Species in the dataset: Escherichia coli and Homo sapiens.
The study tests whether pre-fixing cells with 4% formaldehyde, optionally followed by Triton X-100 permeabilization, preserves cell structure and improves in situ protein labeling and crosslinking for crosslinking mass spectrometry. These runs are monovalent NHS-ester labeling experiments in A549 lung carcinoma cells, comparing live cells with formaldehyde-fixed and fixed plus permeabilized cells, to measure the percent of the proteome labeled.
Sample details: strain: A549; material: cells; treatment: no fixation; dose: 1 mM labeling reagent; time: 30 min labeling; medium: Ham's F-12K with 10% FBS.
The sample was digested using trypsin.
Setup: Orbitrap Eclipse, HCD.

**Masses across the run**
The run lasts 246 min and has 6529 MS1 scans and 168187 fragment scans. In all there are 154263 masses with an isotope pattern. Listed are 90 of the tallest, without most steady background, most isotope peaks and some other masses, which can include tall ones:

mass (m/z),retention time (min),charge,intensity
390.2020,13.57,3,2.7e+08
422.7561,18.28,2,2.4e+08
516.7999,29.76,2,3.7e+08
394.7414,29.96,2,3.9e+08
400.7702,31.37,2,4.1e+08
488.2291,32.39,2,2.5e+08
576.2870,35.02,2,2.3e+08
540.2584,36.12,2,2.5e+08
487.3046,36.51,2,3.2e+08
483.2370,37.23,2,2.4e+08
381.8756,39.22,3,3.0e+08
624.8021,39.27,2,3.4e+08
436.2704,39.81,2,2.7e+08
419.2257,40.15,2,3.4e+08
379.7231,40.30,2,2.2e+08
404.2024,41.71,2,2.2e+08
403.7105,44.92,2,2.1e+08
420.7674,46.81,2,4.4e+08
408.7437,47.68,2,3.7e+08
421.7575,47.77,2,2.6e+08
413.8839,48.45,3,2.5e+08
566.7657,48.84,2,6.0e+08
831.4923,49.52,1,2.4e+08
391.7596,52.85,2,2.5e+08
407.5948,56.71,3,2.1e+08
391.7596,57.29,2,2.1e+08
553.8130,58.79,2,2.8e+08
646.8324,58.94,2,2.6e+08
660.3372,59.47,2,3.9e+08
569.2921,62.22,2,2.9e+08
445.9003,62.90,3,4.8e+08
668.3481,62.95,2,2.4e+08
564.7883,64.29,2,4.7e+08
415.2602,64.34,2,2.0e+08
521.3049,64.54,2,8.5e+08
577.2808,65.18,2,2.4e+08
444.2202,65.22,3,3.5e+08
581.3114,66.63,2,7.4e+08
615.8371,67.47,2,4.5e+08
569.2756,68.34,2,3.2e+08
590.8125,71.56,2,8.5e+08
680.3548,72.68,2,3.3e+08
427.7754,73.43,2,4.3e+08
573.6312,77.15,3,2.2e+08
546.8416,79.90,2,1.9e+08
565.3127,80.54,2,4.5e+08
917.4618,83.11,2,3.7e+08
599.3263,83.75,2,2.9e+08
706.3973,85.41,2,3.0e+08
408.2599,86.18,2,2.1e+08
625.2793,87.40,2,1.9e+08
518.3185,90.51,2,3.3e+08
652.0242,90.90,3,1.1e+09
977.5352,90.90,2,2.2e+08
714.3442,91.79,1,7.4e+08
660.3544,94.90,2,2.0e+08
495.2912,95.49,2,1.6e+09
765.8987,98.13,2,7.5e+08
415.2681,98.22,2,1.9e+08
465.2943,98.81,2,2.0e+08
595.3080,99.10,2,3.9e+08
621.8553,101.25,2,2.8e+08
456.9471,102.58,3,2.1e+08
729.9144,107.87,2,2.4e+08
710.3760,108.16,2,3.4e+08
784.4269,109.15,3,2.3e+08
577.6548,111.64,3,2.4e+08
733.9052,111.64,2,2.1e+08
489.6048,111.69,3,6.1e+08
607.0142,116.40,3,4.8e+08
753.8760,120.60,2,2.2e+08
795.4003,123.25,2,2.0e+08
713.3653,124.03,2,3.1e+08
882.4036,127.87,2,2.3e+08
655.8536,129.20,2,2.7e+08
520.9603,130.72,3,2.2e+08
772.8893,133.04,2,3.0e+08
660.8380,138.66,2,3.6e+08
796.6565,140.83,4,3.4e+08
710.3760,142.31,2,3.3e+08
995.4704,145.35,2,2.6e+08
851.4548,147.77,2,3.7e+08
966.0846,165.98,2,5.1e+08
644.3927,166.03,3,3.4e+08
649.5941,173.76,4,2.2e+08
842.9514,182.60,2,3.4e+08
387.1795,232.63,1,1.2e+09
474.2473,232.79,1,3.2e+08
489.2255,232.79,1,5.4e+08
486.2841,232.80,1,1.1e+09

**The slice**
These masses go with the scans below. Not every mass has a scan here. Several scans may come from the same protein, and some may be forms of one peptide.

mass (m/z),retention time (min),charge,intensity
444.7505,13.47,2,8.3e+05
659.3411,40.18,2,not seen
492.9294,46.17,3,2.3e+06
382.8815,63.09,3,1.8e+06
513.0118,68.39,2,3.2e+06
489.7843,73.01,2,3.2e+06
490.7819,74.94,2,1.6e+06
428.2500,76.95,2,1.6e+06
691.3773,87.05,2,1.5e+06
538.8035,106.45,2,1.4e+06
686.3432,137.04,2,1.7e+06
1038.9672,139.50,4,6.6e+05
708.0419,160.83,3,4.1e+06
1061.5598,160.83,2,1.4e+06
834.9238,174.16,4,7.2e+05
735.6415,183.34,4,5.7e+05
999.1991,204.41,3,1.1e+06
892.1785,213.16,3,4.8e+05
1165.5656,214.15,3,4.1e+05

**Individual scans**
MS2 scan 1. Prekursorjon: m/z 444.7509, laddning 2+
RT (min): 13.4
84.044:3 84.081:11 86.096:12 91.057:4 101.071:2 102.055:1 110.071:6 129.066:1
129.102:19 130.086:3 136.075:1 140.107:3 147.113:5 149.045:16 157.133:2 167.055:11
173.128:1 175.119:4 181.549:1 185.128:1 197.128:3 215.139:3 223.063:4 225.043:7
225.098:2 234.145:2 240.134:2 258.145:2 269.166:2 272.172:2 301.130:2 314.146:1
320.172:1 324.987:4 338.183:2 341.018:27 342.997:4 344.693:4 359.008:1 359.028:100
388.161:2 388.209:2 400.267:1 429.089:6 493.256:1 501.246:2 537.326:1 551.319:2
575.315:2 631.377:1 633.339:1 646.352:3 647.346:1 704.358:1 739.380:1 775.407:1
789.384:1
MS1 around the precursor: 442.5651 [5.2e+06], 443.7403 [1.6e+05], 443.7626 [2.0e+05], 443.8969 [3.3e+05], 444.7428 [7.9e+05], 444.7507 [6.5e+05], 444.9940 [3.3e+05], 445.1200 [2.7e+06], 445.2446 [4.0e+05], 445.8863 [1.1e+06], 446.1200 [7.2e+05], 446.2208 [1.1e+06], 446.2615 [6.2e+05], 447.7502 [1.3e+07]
Explained peaks:
147.113: y(1)
551.319: y(4)
344.693: y(5)++
775.407: y(6)
388.209: y(6)++
338.183: b(3)
501.246: b(4)
129.102: y(1)-H2O
130.086: y(1)-NH3
258.145: y(2)-NH3
320.172: b(3)-H2O
173.128: a(2)
84.044: Imm-Q-NH3
84.081: Imm-K-NH3
86.096: Imm-L/I
101.071: Imm-Q
110.071: Imm-H
136.075: Imm-Y
First choice: LSHYLQK
Confidence: 90%

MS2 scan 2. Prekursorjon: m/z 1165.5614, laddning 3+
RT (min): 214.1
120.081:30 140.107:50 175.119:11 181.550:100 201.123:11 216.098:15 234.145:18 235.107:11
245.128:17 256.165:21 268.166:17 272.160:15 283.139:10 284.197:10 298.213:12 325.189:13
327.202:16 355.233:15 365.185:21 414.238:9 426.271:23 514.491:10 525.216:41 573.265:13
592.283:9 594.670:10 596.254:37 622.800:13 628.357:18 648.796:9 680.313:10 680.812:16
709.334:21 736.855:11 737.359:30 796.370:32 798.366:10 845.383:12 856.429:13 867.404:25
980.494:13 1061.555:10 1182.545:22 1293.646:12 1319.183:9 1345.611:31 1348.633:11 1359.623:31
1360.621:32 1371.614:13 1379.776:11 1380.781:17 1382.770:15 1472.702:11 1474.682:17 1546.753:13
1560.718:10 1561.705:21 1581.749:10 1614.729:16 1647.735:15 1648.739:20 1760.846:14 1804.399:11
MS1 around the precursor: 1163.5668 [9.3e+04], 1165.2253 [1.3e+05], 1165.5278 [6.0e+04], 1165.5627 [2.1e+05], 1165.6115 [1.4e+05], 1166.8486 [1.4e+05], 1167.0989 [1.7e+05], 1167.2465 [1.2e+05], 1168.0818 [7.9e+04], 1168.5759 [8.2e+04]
Explained peaks:
234.145: y(2)
365.185: y(3)
525.216: y(4)
596.254: y(5)
709.334: y(6)
796.370: y(7)
867.404: y(8)
980.494: y(9)
1182.545: y(11)
1345.611: y(12)
1560.718: y(14)
1647.735: y(15)
298.213: b(3)
573.265: b(5)
845.383: b(8)
1359.623: b(13)
1472.702: b(14)
272.160: internal-TAV
120.081: Imm-F
1360.621: b(13) isotope
1648.739: y(15) isotope
First choice: LALDC[Carbamidomethyl]SGQQTAVDLFLLSSQYSDLASLAC[Carbamidomethyl]MSK as its M+2 isotope
Confidence: 99%

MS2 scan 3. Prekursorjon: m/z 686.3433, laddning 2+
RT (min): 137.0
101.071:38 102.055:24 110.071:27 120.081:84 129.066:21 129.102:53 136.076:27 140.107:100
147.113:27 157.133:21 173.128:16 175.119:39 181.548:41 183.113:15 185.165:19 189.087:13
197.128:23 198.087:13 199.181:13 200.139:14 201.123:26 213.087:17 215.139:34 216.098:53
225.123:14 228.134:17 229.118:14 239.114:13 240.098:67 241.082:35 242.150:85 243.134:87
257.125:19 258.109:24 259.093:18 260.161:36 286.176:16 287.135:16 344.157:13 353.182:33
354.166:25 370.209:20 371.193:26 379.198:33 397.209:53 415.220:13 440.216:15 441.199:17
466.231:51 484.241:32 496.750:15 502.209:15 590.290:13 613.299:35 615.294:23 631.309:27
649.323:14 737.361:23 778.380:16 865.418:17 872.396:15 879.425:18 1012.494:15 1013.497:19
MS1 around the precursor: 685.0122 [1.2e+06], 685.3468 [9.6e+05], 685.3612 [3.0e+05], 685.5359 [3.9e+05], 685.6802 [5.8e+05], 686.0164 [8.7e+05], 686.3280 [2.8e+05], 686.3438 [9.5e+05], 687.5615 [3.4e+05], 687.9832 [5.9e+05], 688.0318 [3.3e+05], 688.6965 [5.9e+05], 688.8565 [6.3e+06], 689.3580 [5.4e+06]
Explained peaks:
260.161: y(2)
415.220: b(3)
649.323: b(5)
242.150: y(2)-H2O
243.134: y(2)-NH3
370.209: y(3)-H2O
371.193: y(3)-NH3
613.299: y(10)-NH3++
213.087: b(2)-H2O
397.209: b(3)-H2O
484.241: b(4)-H2O
631.309: b(5)-H2O
778.380: b(6)-H2O
879.425: b(7)-H2O
440.216: b(7)-H2O++
102.055: a(1)
344.157: internal-SQQ
101.071: Imm-Q
120.081: Imm-F
First choice: ETK[Propionyl]SFFTSQQL
Confidence: 40%

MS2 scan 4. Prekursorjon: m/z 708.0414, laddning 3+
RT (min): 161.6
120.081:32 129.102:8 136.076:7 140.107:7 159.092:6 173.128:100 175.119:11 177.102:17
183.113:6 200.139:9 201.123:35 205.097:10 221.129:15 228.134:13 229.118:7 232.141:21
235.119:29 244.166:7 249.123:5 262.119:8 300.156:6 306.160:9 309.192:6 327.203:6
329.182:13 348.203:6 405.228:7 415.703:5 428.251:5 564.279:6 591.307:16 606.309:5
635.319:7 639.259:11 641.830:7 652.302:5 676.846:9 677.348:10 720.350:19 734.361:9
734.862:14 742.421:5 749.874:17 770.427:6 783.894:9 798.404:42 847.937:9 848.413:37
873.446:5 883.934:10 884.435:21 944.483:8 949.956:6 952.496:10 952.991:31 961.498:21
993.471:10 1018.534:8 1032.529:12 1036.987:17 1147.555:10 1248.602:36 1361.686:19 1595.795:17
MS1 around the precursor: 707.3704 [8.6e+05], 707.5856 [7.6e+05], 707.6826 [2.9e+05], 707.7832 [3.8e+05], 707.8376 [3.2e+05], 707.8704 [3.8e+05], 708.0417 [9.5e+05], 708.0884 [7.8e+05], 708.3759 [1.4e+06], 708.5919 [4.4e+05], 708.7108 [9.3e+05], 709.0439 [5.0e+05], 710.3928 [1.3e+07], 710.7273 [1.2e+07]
Explained peaks:
175.119: y(1)
306.160: y(2)
405.228: y(3)
591.307: y(4)
720.350: y(5)
848.413: y(6)
961.498: y(7)
1032.529: y(8)
1147.555: y(9)
1248.602: y(10)
1361.686: y(11)
749.874: y(12)++
1595.795: y(13)
798.404: y(13)++
847.937: y(14)++
201.123: b(2)
329.182: b(3)
428.251: b(4)
415.703: y(6)-H2O++
952.496: y(16)-H2O++
952.991: y(16)-NH3++
183.113: b(2)-H2O
173.128: a(2)
200.139: internal-VQ-CO
228.134: internal-VQ
235.119: internal-PH
300.156: internal-DAI
327.203: internal-VQV
348.203: internal-PHI
564.279: internal-PHITD
635.319: internal-PHITDA
159.092: Imm-W
First choice: TVQVVPHITDAIQEWVMR
Confidence: 99%

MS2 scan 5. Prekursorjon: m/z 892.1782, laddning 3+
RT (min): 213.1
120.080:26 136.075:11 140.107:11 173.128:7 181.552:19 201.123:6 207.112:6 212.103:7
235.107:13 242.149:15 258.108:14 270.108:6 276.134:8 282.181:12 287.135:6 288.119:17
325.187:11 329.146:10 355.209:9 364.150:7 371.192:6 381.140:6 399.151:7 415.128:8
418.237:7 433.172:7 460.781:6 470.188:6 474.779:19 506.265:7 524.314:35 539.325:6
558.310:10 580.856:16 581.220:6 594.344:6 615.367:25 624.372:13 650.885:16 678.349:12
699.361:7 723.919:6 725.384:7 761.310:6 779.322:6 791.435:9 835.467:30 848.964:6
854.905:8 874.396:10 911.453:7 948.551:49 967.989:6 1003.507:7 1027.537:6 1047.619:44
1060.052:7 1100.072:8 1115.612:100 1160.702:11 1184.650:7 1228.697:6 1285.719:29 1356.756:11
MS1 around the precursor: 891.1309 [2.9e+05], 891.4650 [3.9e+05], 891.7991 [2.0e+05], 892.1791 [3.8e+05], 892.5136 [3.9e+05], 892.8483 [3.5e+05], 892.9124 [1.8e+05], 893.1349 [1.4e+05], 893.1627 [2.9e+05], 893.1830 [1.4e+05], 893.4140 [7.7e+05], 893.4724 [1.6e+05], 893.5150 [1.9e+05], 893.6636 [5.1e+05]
Explained peaks:
506.265: y(4)
678.349: y(6)
791.435: y(7)
1115.612: y(10)
558.310: y(10)++
1228.697: y(11)
1285.719: y(12)
1356.756: y(13)
835.467: b(7)
418.237: b(7)++
948.551: b(8)
474.779: b(8)++
1047.619: b(9)
524.314: b(9)++
1160.702: b(10)
580.856: b(10)++
624.372: b(11)++
723.919: b(14)++
615.367: b(11)-H2O++
650.885: b(12)-H2O++
173.128: internal-IS-CO
201.123: internal-IS
212.103: internal-PN
242.149: internal-AGI
270.108: internal-TAD-H2O
287.135: internal-SAAG
288.119: internal-TAD
325.187: internal-IPN
First choice: K[Propionyl]HTILADIVISAAGIPNLITADMIK
Confidence: 70%
Alternatives: [Propionyl]-KHTILADIVISAAGIPNLITADMIK [15%]
Same sequence; the site is what is uncertain.

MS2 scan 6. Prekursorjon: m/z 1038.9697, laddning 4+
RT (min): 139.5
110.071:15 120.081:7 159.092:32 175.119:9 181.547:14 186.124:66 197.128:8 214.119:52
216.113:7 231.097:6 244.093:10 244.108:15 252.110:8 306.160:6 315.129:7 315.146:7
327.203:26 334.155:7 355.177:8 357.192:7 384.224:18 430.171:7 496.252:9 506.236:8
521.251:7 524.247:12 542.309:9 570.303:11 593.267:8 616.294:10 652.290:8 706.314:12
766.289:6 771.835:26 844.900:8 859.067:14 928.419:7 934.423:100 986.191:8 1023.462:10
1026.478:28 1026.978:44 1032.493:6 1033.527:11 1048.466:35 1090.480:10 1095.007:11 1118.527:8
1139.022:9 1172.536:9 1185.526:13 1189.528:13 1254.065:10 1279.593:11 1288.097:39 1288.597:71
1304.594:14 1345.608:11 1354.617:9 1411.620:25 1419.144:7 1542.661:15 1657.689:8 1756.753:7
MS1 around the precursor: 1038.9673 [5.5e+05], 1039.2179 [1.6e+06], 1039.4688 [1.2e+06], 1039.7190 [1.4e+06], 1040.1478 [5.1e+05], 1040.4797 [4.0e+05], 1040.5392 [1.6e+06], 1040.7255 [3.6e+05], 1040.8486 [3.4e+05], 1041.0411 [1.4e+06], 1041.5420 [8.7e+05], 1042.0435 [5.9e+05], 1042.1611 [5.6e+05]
Explained peaks:
175.119: y(1)
306.160: y(2)
521.251: y(5)
652.290: y(6)
934.423: y(9)
1048.466: y(10)
1185.526: y(11)
593.267: y(11)++
1411.620: y(13)
706.314: y(13)++
1542.661: y(14)
771.835: y(14)++
1657.689: y(15)
1756.753: y(16)
928.419: y(17)++
1026.478: y(19)++
1095.007: y(20)++
1288.097: y(24)++
859.067: y(24)+++
1345.608: y(25)++
1419.144: y(26)++
214.119: b(2)
327.203: b(3)
384.224: b(4)
570.303: b(5)
1279.593: y(24)-NH3++
1090.480: b(20)-H2O++
186.124: a(2)
542.309: a(5)
197.128: internal-PV
216.113: internal-GW-CO
231.097: internal-TE
244.093: internal-QD
244.108: internal-GW
252.110: internal-HN
315.129: internal-QDA
315.146: internal-WQ
357.192: internal-LGW
430.171: internal-WQD
524.247: internal-PTTSH
110.071: Imm-H
120.081: Imm-F
159.092: Imm-W
1026.978: y(19)++ isotope
1288.597: y(24)++ isotope
First choice: NVLGWQDANSTEFDPTTSHPVVVDMPEHNPGQMGGTMR as its M+1 isotope
Confidence: 55%
Alternatives: NVLGWQDAN[Deamidated]STEFDPTTSHPVVVDMPEHNPGQMGGTMR [30%]
Either deamidation, or the instrument picked a heavier isotope.

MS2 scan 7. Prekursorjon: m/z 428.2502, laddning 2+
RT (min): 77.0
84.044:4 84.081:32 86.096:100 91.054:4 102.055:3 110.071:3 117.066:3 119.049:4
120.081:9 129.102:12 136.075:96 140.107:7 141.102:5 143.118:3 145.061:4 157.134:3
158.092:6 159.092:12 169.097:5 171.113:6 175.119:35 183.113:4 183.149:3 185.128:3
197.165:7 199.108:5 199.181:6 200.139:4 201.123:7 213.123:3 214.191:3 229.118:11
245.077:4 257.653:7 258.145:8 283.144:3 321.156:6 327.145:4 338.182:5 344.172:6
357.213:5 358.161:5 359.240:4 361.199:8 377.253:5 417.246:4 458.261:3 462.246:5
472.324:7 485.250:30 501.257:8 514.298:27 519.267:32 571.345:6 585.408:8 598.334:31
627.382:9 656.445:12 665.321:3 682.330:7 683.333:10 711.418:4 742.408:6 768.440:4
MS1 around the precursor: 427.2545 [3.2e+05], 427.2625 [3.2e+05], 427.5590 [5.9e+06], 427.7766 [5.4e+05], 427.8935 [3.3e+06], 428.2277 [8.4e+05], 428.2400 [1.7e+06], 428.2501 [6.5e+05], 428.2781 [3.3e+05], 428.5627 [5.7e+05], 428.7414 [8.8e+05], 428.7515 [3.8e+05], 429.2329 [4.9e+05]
Explained peaks:
175.119: y(1)
417.246: y(3)
514.298: y(4)
257.653: y(4)++
627.382: y(5)
742.408: y(6)
229.118: b(2)
158.092: y(1)-NH3
201.123: a(2)
84.044: Imm-E-H2O
86.096: Imm-L/I
102.055: Imm-E
First choice: LDLPIER
Confidence: 85%
Alternatives: IDIPLER [10%]
The sequence fits with Ile and with Leu.
Probable co-eluting peptide: SGLIFYR (2+), giving b(2) 145.061, b(3) 258.145, y(2) 338.182, y(3) 485.250, y(4) 598.334, y(5) 711.418, y(6) 768.440

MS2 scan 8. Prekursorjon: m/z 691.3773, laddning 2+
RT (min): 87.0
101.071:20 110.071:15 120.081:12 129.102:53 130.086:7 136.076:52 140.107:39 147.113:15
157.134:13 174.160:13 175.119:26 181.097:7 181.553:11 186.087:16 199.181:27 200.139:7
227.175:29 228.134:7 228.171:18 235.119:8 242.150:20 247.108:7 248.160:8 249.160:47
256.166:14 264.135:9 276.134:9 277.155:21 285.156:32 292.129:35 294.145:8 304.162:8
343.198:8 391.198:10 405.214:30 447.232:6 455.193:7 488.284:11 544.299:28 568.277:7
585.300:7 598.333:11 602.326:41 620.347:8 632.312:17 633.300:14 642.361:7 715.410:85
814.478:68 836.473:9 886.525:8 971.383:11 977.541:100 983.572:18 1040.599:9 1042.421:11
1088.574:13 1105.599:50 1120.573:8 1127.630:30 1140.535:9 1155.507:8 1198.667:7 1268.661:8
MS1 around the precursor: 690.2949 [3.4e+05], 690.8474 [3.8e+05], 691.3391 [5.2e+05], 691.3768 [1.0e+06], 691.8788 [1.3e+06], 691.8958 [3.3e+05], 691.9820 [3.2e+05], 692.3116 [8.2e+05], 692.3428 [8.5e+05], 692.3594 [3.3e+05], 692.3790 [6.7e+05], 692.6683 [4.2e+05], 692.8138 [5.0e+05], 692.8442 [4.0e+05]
Explained peaks:
175.119: y(1)
304.162: y(2)
488.284: y(3)
602.326: y(4)
715.410: y(5)
814.478: y(6)
977.541: y(7)
1105.599: y(8)
1268.661: y(9)
277.155: b(2)
405.214: b(3)
568.277: b(4)
585.300: y(4)-NH3
1088.574: y(8)-NH3
544.299: y(8)-H2O++
249.160: a(2)
200.139: internal-IN-CO
228.134: internal-IN
264.135: internal-YQ-CO
292.129: internal-YQ
391.198: internal-QYV
455.193: internal-YQY
101.071: Imm-Q
136.076: Imm-Y
First choice: IYQYVINK[Propionyl]ER
Confidence: 90%

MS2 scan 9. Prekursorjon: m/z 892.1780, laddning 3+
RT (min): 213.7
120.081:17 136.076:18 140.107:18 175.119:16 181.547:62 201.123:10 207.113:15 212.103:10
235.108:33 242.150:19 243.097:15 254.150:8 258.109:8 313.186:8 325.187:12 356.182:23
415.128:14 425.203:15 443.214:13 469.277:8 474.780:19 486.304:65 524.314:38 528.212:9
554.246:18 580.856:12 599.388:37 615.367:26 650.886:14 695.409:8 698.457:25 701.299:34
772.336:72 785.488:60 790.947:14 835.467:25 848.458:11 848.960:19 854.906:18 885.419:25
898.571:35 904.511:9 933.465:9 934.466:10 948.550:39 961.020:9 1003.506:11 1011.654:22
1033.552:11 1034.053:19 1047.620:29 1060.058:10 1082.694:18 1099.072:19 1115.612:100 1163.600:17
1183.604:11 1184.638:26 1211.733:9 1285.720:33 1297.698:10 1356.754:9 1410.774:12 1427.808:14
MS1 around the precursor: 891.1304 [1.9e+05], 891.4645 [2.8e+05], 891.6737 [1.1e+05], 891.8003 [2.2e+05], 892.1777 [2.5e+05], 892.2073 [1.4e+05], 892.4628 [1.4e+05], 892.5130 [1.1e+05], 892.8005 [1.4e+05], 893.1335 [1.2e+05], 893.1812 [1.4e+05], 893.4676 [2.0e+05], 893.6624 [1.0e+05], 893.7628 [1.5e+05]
Explained peaks:
904.511: y(8)
1115.612: y(10)
1285.720: y(12)
1356.754: y(13)
835.467: b(7)
948.550: b(8)
474.780: b(8)++
1047.620: b(9)
524.314: b(9)++
580.856: b(10)++
695.409: b(13)++
1410.774: y(14)-NH3
615.367: b(11)-H2O++
650.886: b(12)-H2O++
242.150: internal-AGI
313.186: internal-AAGI
325.187: internal-IPN
First choice: K[Propionyl]HTILADIVISAAGIPNLITADMIK
Confidence: 35%

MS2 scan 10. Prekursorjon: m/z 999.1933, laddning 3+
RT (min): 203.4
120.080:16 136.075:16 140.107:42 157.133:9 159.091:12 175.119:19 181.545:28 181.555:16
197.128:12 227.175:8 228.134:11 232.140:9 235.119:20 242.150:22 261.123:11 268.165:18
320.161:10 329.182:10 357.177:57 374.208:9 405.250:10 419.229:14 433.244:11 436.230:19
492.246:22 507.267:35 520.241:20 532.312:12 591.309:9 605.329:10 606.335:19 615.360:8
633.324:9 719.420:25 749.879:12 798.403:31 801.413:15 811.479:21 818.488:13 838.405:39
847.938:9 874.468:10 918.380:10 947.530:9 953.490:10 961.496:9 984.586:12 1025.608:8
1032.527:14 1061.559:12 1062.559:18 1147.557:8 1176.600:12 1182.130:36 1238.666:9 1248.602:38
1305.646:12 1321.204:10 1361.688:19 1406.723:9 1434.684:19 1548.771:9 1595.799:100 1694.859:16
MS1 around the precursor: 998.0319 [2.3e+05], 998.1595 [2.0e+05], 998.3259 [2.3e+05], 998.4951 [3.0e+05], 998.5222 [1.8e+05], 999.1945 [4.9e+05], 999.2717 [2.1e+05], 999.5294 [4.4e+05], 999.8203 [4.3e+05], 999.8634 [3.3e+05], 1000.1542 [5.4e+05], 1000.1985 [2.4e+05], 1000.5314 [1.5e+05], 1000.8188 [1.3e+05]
Against scan 4, the neutral mass is about 873.46 Da heavier. Recurring here: scan 4's y(8), y(9), y(10), y(11), y(12)++, y(13), y(13)++ and y(14)++.
Explained peaks:
175.119: y(1)
591.309: y(4)
961.496: y(7)
1032.527: y(8)
1147.557: y(9)
1248.602: y(10)
1361.688: y(11)
749.879: y(12)++
1595.799: y(13)
798.403: y(13)++
1694.859: y(14)
847.938: y(14)++
1061.559: y(18)++
1182.130: y(20)++
1238.666: y(21)++
242.150: b(2)
357.177: b(3)
520.241: b(4)
633.324: b(5)
874.468: b(7)
157.133: a(1)
329.182: a(3)
492.246: a(4)
605.329: a(5)
197.128: internal-VP
228.134: internal-VQ
235.119: internal-PH
136.075: Imm-Y
159.091: Imm-W
First choice: K[Propionyl]GDYLGK[Propionyl]TVQVVPHITDAIQEWVMR
Confidence: 90%

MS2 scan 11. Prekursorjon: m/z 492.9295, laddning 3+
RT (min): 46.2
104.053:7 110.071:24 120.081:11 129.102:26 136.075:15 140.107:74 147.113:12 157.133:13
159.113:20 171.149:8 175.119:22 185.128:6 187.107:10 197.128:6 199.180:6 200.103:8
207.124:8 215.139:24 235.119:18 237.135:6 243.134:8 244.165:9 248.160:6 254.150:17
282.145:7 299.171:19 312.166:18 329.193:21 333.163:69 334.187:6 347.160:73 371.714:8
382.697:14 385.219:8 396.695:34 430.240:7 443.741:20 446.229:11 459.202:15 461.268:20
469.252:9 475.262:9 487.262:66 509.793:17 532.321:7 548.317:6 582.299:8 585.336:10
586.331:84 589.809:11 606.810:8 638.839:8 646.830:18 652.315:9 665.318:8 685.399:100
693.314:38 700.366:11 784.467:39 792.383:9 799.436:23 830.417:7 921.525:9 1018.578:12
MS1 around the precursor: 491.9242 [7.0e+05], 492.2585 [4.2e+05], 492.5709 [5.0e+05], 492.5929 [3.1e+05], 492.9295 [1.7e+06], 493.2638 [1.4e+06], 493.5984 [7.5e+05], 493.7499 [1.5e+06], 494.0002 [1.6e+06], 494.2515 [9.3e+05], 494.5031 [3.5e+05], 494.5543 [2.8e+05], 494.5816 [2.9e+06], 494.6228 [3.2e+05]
Explained peaks:
175.119: y(1)
329.193: y(3)
430.240: y(4)
487.262: y(5)
586.331: y(6)
685.399: y(7)
784.467: y(8)
921.525: y(9)
461.268: y(9)++
1018.578: y(10)
509.793: y(10)++
589.809: y(11)++
646.830: y(12)++
185.128: b(1)
299.171: b(2)
459.202: b(3)
693.314: b(5)
347.160: b(5)++
792.383: b(6)
396.695: b(6)++
446.229: b(7)++
312.166: y(3)-NH3
469.252: y(5)-H2O
282.145: b(2)-NH3
157.133: a(1)
665.318: a(5)
207.124: internal-PH-CO
235.119: internal-PH
237.135: internal-HV
334.187: internal-PHV
532.321: internal-PHVVV
110.071: Imm-H
First choice: [Propionyl]-KNC[Carbamidomethyl]PHVVVGTPGR
Confidence: 80%
Alternatives: K[Propionyl]NC[Carbamidomethyl]PHVVVGTPGR [10%]
Same sequence; the site is what is uncertain.

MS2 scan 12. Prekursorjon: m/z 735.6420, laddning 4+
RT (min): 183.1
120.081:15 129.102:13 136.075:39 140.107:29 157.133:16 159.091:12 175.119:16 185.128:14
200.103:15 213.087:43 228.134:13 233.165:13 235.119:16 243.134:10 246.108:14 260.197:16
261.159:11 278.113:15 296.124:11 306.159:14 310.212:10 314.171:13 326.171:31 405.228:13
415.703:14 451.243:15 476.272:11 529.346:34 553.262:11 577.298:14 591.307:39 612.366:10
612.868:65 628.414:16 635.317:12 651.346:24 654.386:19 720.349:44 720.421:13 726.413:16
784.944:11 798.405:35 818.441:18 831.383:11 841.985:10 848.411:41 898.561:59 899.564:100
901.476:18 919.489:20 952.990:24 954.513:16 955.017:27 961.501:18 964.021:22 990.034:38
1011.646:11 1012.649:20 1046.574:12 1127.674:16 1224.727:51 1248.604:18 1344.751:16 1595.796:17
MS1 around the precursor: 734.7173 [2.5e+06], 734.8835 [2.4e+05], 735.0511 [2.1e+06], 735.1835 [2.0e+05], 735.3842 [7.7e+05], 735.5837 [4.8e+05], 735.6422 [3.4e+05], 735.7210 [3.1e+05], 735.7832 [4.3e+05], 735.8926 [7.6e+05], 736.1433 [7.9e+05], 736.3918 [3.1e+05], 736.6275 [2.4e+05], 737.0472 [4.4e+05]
Compared with scan 10, the neutral mass is about 56.02 Da lighter. Recurring here: scan 10's y(1), y(4), y(7), y(10), y(13) and y(13)++. Moved by the same mass: scan 10's b(5) to 577.298, b(7) to 818.441.
Explained peaks:
175.119: y(1)
306.159: y(2)
405.228: y(3)
591.307: y(4)
720.349: y(5)
848.411: y(6)
961.501: y(7)
1248.604: y(10)
1595.796: y(13)
798.405: y(13)++
577.298: b(5)
818.441: b(7)
919.489: b(8)
1344.751: b(12)
954.513: b(17)++
990.034: b(18)++
1046.574: b(19)++
831.383: y(6)-NH3
415.703: y(6)-H2O++
952.990: y(16)-NH3++
901.476: b(8)-H2O
451.243: b(8)-H2O++
635.317: internal-PHITDA
136.075: Imm-Y
159.091: Imm-W
955.017: b(17)++ isotope
First choice: KGDYLGK[Propionyl]TVQVVPHITDAIQEWVMR
Confidence: 90%

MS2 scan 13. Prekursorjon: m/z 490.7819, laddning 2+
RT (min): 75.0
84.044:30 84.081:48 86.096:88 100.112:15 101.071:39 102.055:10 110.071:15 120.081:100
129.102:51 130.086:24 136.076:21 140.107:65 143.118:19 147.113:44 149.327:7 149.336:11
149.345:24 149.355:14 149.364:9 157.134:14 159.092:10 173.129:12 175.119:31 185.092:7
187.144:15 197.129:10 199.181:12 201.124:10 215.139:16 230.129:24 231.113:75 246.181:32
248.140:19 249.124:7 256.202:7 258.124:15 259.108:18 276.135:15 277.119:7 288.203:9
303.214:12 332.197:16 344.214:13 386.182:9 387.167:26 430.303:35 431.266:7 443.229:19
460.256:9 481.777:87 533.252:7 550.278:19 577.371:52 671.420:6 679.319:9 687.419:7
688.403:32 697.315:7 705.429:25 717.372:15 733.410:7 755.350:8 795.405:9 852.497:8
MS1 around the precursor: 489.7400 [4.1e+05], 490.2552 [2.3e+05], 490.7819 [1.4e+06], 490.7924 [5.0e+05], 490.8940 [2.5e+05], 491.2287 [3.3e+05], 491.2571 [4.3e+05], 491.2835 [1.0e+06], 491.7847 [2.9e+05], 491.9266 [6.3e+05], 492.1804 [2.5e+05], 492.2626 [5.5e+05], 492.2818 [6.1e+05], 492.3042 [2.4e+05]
Explained peaks:
147.113: y(1)
246.181: y(2)
430.303: y(3)
577.371: y(4)
705.429: y(5)
852.497: y(6)
276.135: b(2)
129.102: y(1)-H2O
130.086: y(1)-NH3
688.403: y(5)-NH3
258.124: b(2)-H2O
259.108: b(2)-NH3
386.182: b(3)-H2O
387.167: b(3)-NH3
533.252: b(4)-H2O
717.372: b(5)-H2O
101.071: a(1)
248.140: a(2)
481.777: precursor-H2O++
332.197: internal-FK[Propionyl]
431.266: internal-FK[Propionyl]V
460.256: internal-QFK[Propionyl]
84.044: Imm-Q-NH3
84.081: Imm-K-NH3
120.081: Imm-F
First choice: QFQFK[Propionyl]VK
Confidence: 90%

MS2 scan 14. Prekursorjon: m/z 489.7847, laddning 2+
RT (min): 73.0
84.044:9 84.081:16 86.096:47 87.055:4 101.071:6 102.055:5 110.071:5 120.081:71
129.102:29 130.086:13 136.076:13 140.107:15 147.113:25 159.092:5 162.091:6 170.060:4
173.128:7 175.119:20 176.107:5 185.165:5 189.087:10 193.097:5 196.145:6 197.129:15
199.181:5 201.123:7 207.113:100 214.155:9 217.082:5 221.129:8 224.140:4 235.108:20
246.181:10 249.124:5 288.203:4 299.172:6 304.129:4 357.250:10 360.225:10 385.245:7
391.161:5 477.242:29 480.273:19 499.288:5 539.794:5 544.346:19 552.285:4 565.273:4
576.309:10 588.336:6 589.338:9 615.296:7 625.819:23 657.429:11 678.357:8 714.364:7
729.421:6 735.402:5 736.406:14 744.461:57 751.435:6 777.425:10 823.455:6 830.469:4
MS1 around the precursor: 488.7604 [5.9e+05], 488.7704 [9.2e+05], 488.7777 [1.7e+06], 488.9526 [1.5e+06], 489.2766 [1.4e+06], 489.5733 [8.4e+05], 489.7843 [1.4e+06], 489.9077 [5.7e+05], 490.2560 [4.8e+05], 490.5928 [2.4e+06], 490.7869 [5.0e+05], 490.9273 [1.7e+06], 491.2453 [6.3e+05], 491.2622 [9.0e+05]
Explained peaks:
147.113: y(1)
246.181: y(2)
360.225: y(3)
544.346: y(4)
657.429: y(5)
744.461: y(6)
235.108: b(2)
129.102: y(1)-H2O
130.086: y(1)-NH3
304.129: b(3)-H2O
207.113: a(2)
173.128: internal-SL-CO
201.123: internal-SL
299.172: internal-K[Propionyl]N
385.245: internal-SLK[Propionyl]
499.288: internal-SLK[Propionyl]N
84.081: Imm-K-NH3
86.096: Imm-L/I
87.055: Imm-N
120.081: Imm-F
First choice: SFSLK[Propionyl]NVK
Confidence: 90%

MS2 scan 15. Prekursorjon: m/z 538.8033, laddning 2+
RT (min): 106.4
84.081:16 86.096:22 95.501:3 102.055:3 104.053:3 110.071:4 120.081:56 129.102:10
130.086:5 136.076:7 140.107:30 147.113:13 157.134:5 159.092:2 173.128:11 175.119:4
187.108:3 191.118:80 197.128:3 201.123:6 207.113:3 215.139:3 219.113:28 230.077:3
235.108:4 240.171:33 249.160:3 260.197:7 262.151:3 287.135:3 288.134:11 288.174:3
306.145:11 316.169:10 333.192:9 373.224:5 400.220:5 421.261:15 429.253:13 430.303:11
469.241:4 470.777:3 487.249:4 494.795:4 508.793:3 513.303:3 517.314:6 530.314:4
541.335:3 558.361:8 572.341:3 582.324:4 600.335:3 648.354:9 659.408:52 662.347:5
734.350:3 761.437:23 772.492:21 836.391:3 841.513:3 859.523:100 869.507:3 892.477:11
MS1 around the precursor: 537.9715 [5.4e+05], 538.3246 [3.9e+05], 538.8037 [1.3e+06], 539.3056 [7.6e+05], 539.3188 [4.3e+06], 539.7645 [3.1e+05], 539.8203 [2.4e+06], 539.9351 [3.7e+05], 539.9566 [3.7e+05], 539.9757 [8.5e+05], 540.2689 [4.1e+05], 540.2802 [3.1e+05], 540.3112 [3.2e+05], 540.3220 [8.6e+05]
Explained peaks:
147.113: y(1)
333.192: y(2)
517.314: y(3)
648.354: y(4)
761.437: y(5)
892.477: y(6)
316.169: b(2)
429.253: b(3)
129.102: y(1)-H2O
130.086: y(1)-NH3
157.134: a(1)
288.174: a(2)
84.081: Imm-K-NH3
86.096: Imm-L/I
104.053: Imm-M
159.092: Imm-W
First choice: K[Propionyl]MLMK[Propionyl]WK
Confidence: 90%

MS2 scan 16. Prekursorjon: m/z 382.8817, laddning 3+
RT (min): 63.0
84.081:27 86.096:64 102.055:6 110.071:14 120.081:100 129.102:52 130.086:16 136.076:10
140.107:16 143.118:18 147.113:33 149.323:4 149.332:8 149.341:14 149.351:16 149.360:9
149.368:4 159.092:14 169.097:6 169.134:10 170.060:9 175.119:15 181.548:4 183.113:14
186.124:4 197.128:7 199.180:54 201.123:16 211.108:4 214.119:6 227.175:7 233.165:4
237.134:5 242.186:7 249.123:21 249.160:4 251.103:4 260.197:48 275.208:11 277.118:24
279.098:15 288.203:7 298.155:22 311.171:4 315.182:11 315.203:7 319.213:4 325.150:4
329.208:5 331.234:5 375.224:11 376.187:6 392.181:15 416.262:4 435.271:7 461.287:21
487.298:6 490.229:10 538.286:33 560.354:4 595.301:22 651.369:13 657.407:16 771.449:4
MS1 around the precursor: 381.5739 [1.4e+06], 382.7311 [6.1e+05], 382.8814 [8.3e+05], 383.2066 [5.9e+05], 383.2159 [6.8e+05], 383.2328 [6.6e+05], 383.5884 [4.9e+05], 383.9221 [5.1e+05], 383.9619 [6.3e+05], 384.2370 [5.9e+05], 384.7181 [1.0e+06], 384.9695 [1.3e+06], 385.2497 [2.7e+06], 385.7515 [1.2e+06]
Explained peaks:
147.113: y(1)
275.208: y(2)
461.287: y(3)
560.354: y(4)
657.407: y(5)
329.208: y(5)++
771.449: y(6)
277.118: b(2)
376.187: b(3)
490.229: b(4)
129.102: y(1)-H2O
130.086: y(1)-NH3
249.123: a(2)
311.171: internal-VNP
84.081: Imm-K-NH3
102.055: Imm-E
120.081: Imm-F
159.092: Imm-W
First choice: FEVNPVWKK
Confidence: 99%

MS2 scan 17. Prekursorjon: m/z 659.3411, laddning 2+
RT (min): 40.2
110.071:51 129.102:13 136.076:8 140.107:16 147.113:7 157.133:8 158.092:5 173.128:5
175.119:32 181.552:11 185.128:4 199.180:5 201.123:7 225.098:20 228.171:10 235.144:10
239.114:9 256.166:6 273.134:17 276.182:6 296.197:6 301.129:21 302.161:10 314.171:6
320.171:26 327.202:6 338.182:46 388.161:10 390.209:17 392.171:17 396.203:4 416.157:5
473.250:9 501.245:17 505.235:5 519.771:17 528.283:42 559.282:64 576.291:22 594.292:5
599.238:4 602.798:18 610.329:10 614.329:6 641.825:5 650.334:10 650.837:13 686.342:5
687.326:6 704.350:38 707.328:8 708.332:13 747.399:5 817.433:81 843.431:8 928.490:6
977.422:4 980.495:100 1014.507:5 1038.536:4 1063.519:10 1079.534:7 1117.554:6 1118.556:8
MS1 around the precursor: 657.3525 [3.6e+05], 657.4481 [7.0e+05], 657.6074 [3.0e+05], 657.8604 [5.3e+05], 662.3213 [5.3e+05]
Compared with scan 1, the neutral mass is about 429.18 Da heavier. Shared peaks include scan 1's b(3) and b(4). Moved by the same mass, divided by the ion's charge: that scan's y(1) to 576.291 (y(4) here), y(4) to 980.495 (y(7) here), y(5)++ to 559.282 (y(8)++ here), y(6)++ to 602.798 (y(9)++ here).
Explained peaks:
175.119: y(1)
392.171: y(3)
576.291: y(4)
704.350: y(5)
817.433: y(6)
980.495: y(7)
1117.554: y(8)
559.282: y(8)++
602.798: y(9)++
201.123: b(2)
338.182: b(3)
501.245: b(4)
614.329: b(5)
158.092: y(1)-NH3
687.326: y(5)-NH3
320.171: b(3)-H2O
173.128: a(2)
473.250: a(4)
650.334: precursor-H2O++
225.098: internal-SH
273.134: internal-HY-CO
301.129: internal-HY
388.161: internal-SHY
110.071: Imm-H
136.076: Imm-Y
650.837: precursor-H2O++ isotope
1118.556: y(8) isotope
First choice: LSHYLQK[Propionyl]GC[Carbamidomethyl]R
Confidence: 90%

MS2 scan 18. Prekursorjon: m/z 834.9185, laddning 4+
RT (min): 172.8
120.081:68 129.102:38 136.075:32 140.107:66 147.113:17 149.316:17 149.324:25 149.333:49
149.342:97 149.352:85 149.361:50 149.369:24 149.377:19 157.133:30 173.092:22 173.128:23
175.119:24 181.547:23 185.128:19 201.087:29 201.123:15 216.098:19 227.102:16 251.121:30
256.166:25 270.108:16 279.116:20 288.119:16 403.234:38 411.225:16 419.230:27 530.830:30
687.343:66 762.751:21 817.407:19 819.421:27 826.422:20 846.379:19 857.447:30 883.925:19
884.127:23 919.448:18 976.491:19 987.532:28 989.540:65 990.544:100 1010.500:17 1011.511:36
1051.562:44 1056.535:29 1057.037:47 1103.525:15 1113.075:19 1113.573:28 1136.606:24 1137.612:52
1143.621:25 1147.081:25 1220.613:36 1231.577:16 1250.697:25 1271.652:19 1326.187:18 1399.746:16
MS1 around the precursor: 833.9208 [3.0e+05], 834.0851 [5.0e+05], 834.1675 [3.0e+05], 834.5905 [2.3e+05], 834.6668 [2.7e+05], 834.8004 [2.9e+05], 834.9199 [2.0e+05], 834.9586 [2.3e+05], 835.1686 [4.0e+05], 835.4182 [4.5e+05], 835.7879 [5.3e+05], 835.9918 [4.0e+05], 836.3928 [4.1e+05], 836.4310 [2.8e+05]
Explained peaks:
147.113: y(1)
826.422: y(14)++
883.925: y(15)++
919.448: y(16)++
1011.511: y(18)++
1147.081: y(20)++
1220.613: y(21)++
884.127: y(23)+++
201.087: b(2)
288.119: b(3)
129.102: y(1)-H2O
817.407: y(14)-H2O++
270.108: b(3)-H2O
173.092: a(2)
120.081: Imm-F
First choice: AESLN[Deamidated]GNPLFSK[Propionyl]ALADLVHSHIQSNELC[Carbamidomethyl]SK
Confidence: 35%
Alternatives: AESLNGN[Deamidated]PLFSK[Propionyl]ALADLVHSHIQSNELC[Carbamidomethyl]SK [5%]

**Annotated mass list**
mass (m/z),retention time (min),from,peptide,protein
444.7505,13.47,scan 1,LSHYLQK,CTPS1
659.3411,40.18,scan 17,LSHYLQK[Propionyl]GC[Carbamidomethyl]R,CTPS1
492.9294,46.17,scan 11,[Propionyl]-KNC[Carbamidomethyl]PHVVVGTPGR (site uncertain),DDX39A
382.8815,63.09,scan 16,FEVNPVWKK,CTPS1
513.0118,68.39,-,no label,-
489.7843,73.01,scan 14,SFSLK[Propionyl]NVK,DDX39A
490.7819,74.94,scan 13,QFQFK[Propionyl]VK,CTPS1
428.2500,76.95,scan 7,LDLPIER,CTPS1 (or a close relative)
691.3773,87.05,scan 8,IYQYVINK[Propionyl]ER,CTPS1
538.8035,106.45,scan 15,K[Propionyl]MLMK[Propionyl]WK,CTPS1
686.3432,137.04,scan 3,ETK[Propionyl]SFFTSQQL (only a guess),"FECH, if the peptide is right"
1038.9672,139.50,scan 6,NVLGWQDANSTEFDPTTSHPVVVDMPEHNPGQMGGTMR as its M+1 isotope (uncertain),CTPS1
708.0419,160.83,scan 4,TVQVVPHITDAIQEWVMR,CTPS1
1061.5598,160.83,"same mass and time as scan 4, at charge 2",TVQVVPHITDAIQEWVMR,CTPS1
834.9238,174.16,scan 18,AESLN[Deamidated]GNPLFSK[Propionyl]ALADLVHSHIQSNELC[Carbamidomethyl]SK (only a guess),"FECH, if the peptide is right"
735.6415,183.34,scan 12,KGDYLGK[Propionyl]TVQVVPHITDAIQEWVMR,CTPS1
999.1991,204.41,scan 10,K[Propionyl]GDYLGK[Propionyl]TVQVVPHITDAIQEWVMR,CTPS1
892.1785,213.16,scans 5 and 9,K[Propionyl]HTILADIVISAAGIPNLITADMIK (site uncertain),MTHFD2
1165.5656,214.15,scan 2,LALDC[Carbamidomethyl]SGQQTAVDLFLLSSQYSDLASLAC[Carbamidomethyl]MSK as its M+2 isotope,SEC24B

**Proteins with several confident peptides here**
- Scans 1, 4, 6, 7, 8, 10, 12, 13, 15, 16 and 17: 10 peptides of CTP synthase 1 (CTPS1, P17812). These scans cover residues 93-127, 165-171, 270-276, 280-286, 412-449, 482-490 and 551-560 of its 591 residues. 1 of the peptides could also come from a close relative.
- Scans 11 and 14: 2 peptides of ATP-dependent RNA helicase DDX39A (DDX39A, O00148). These scans cover residues 162-174 and 183-190 of its 427 residues.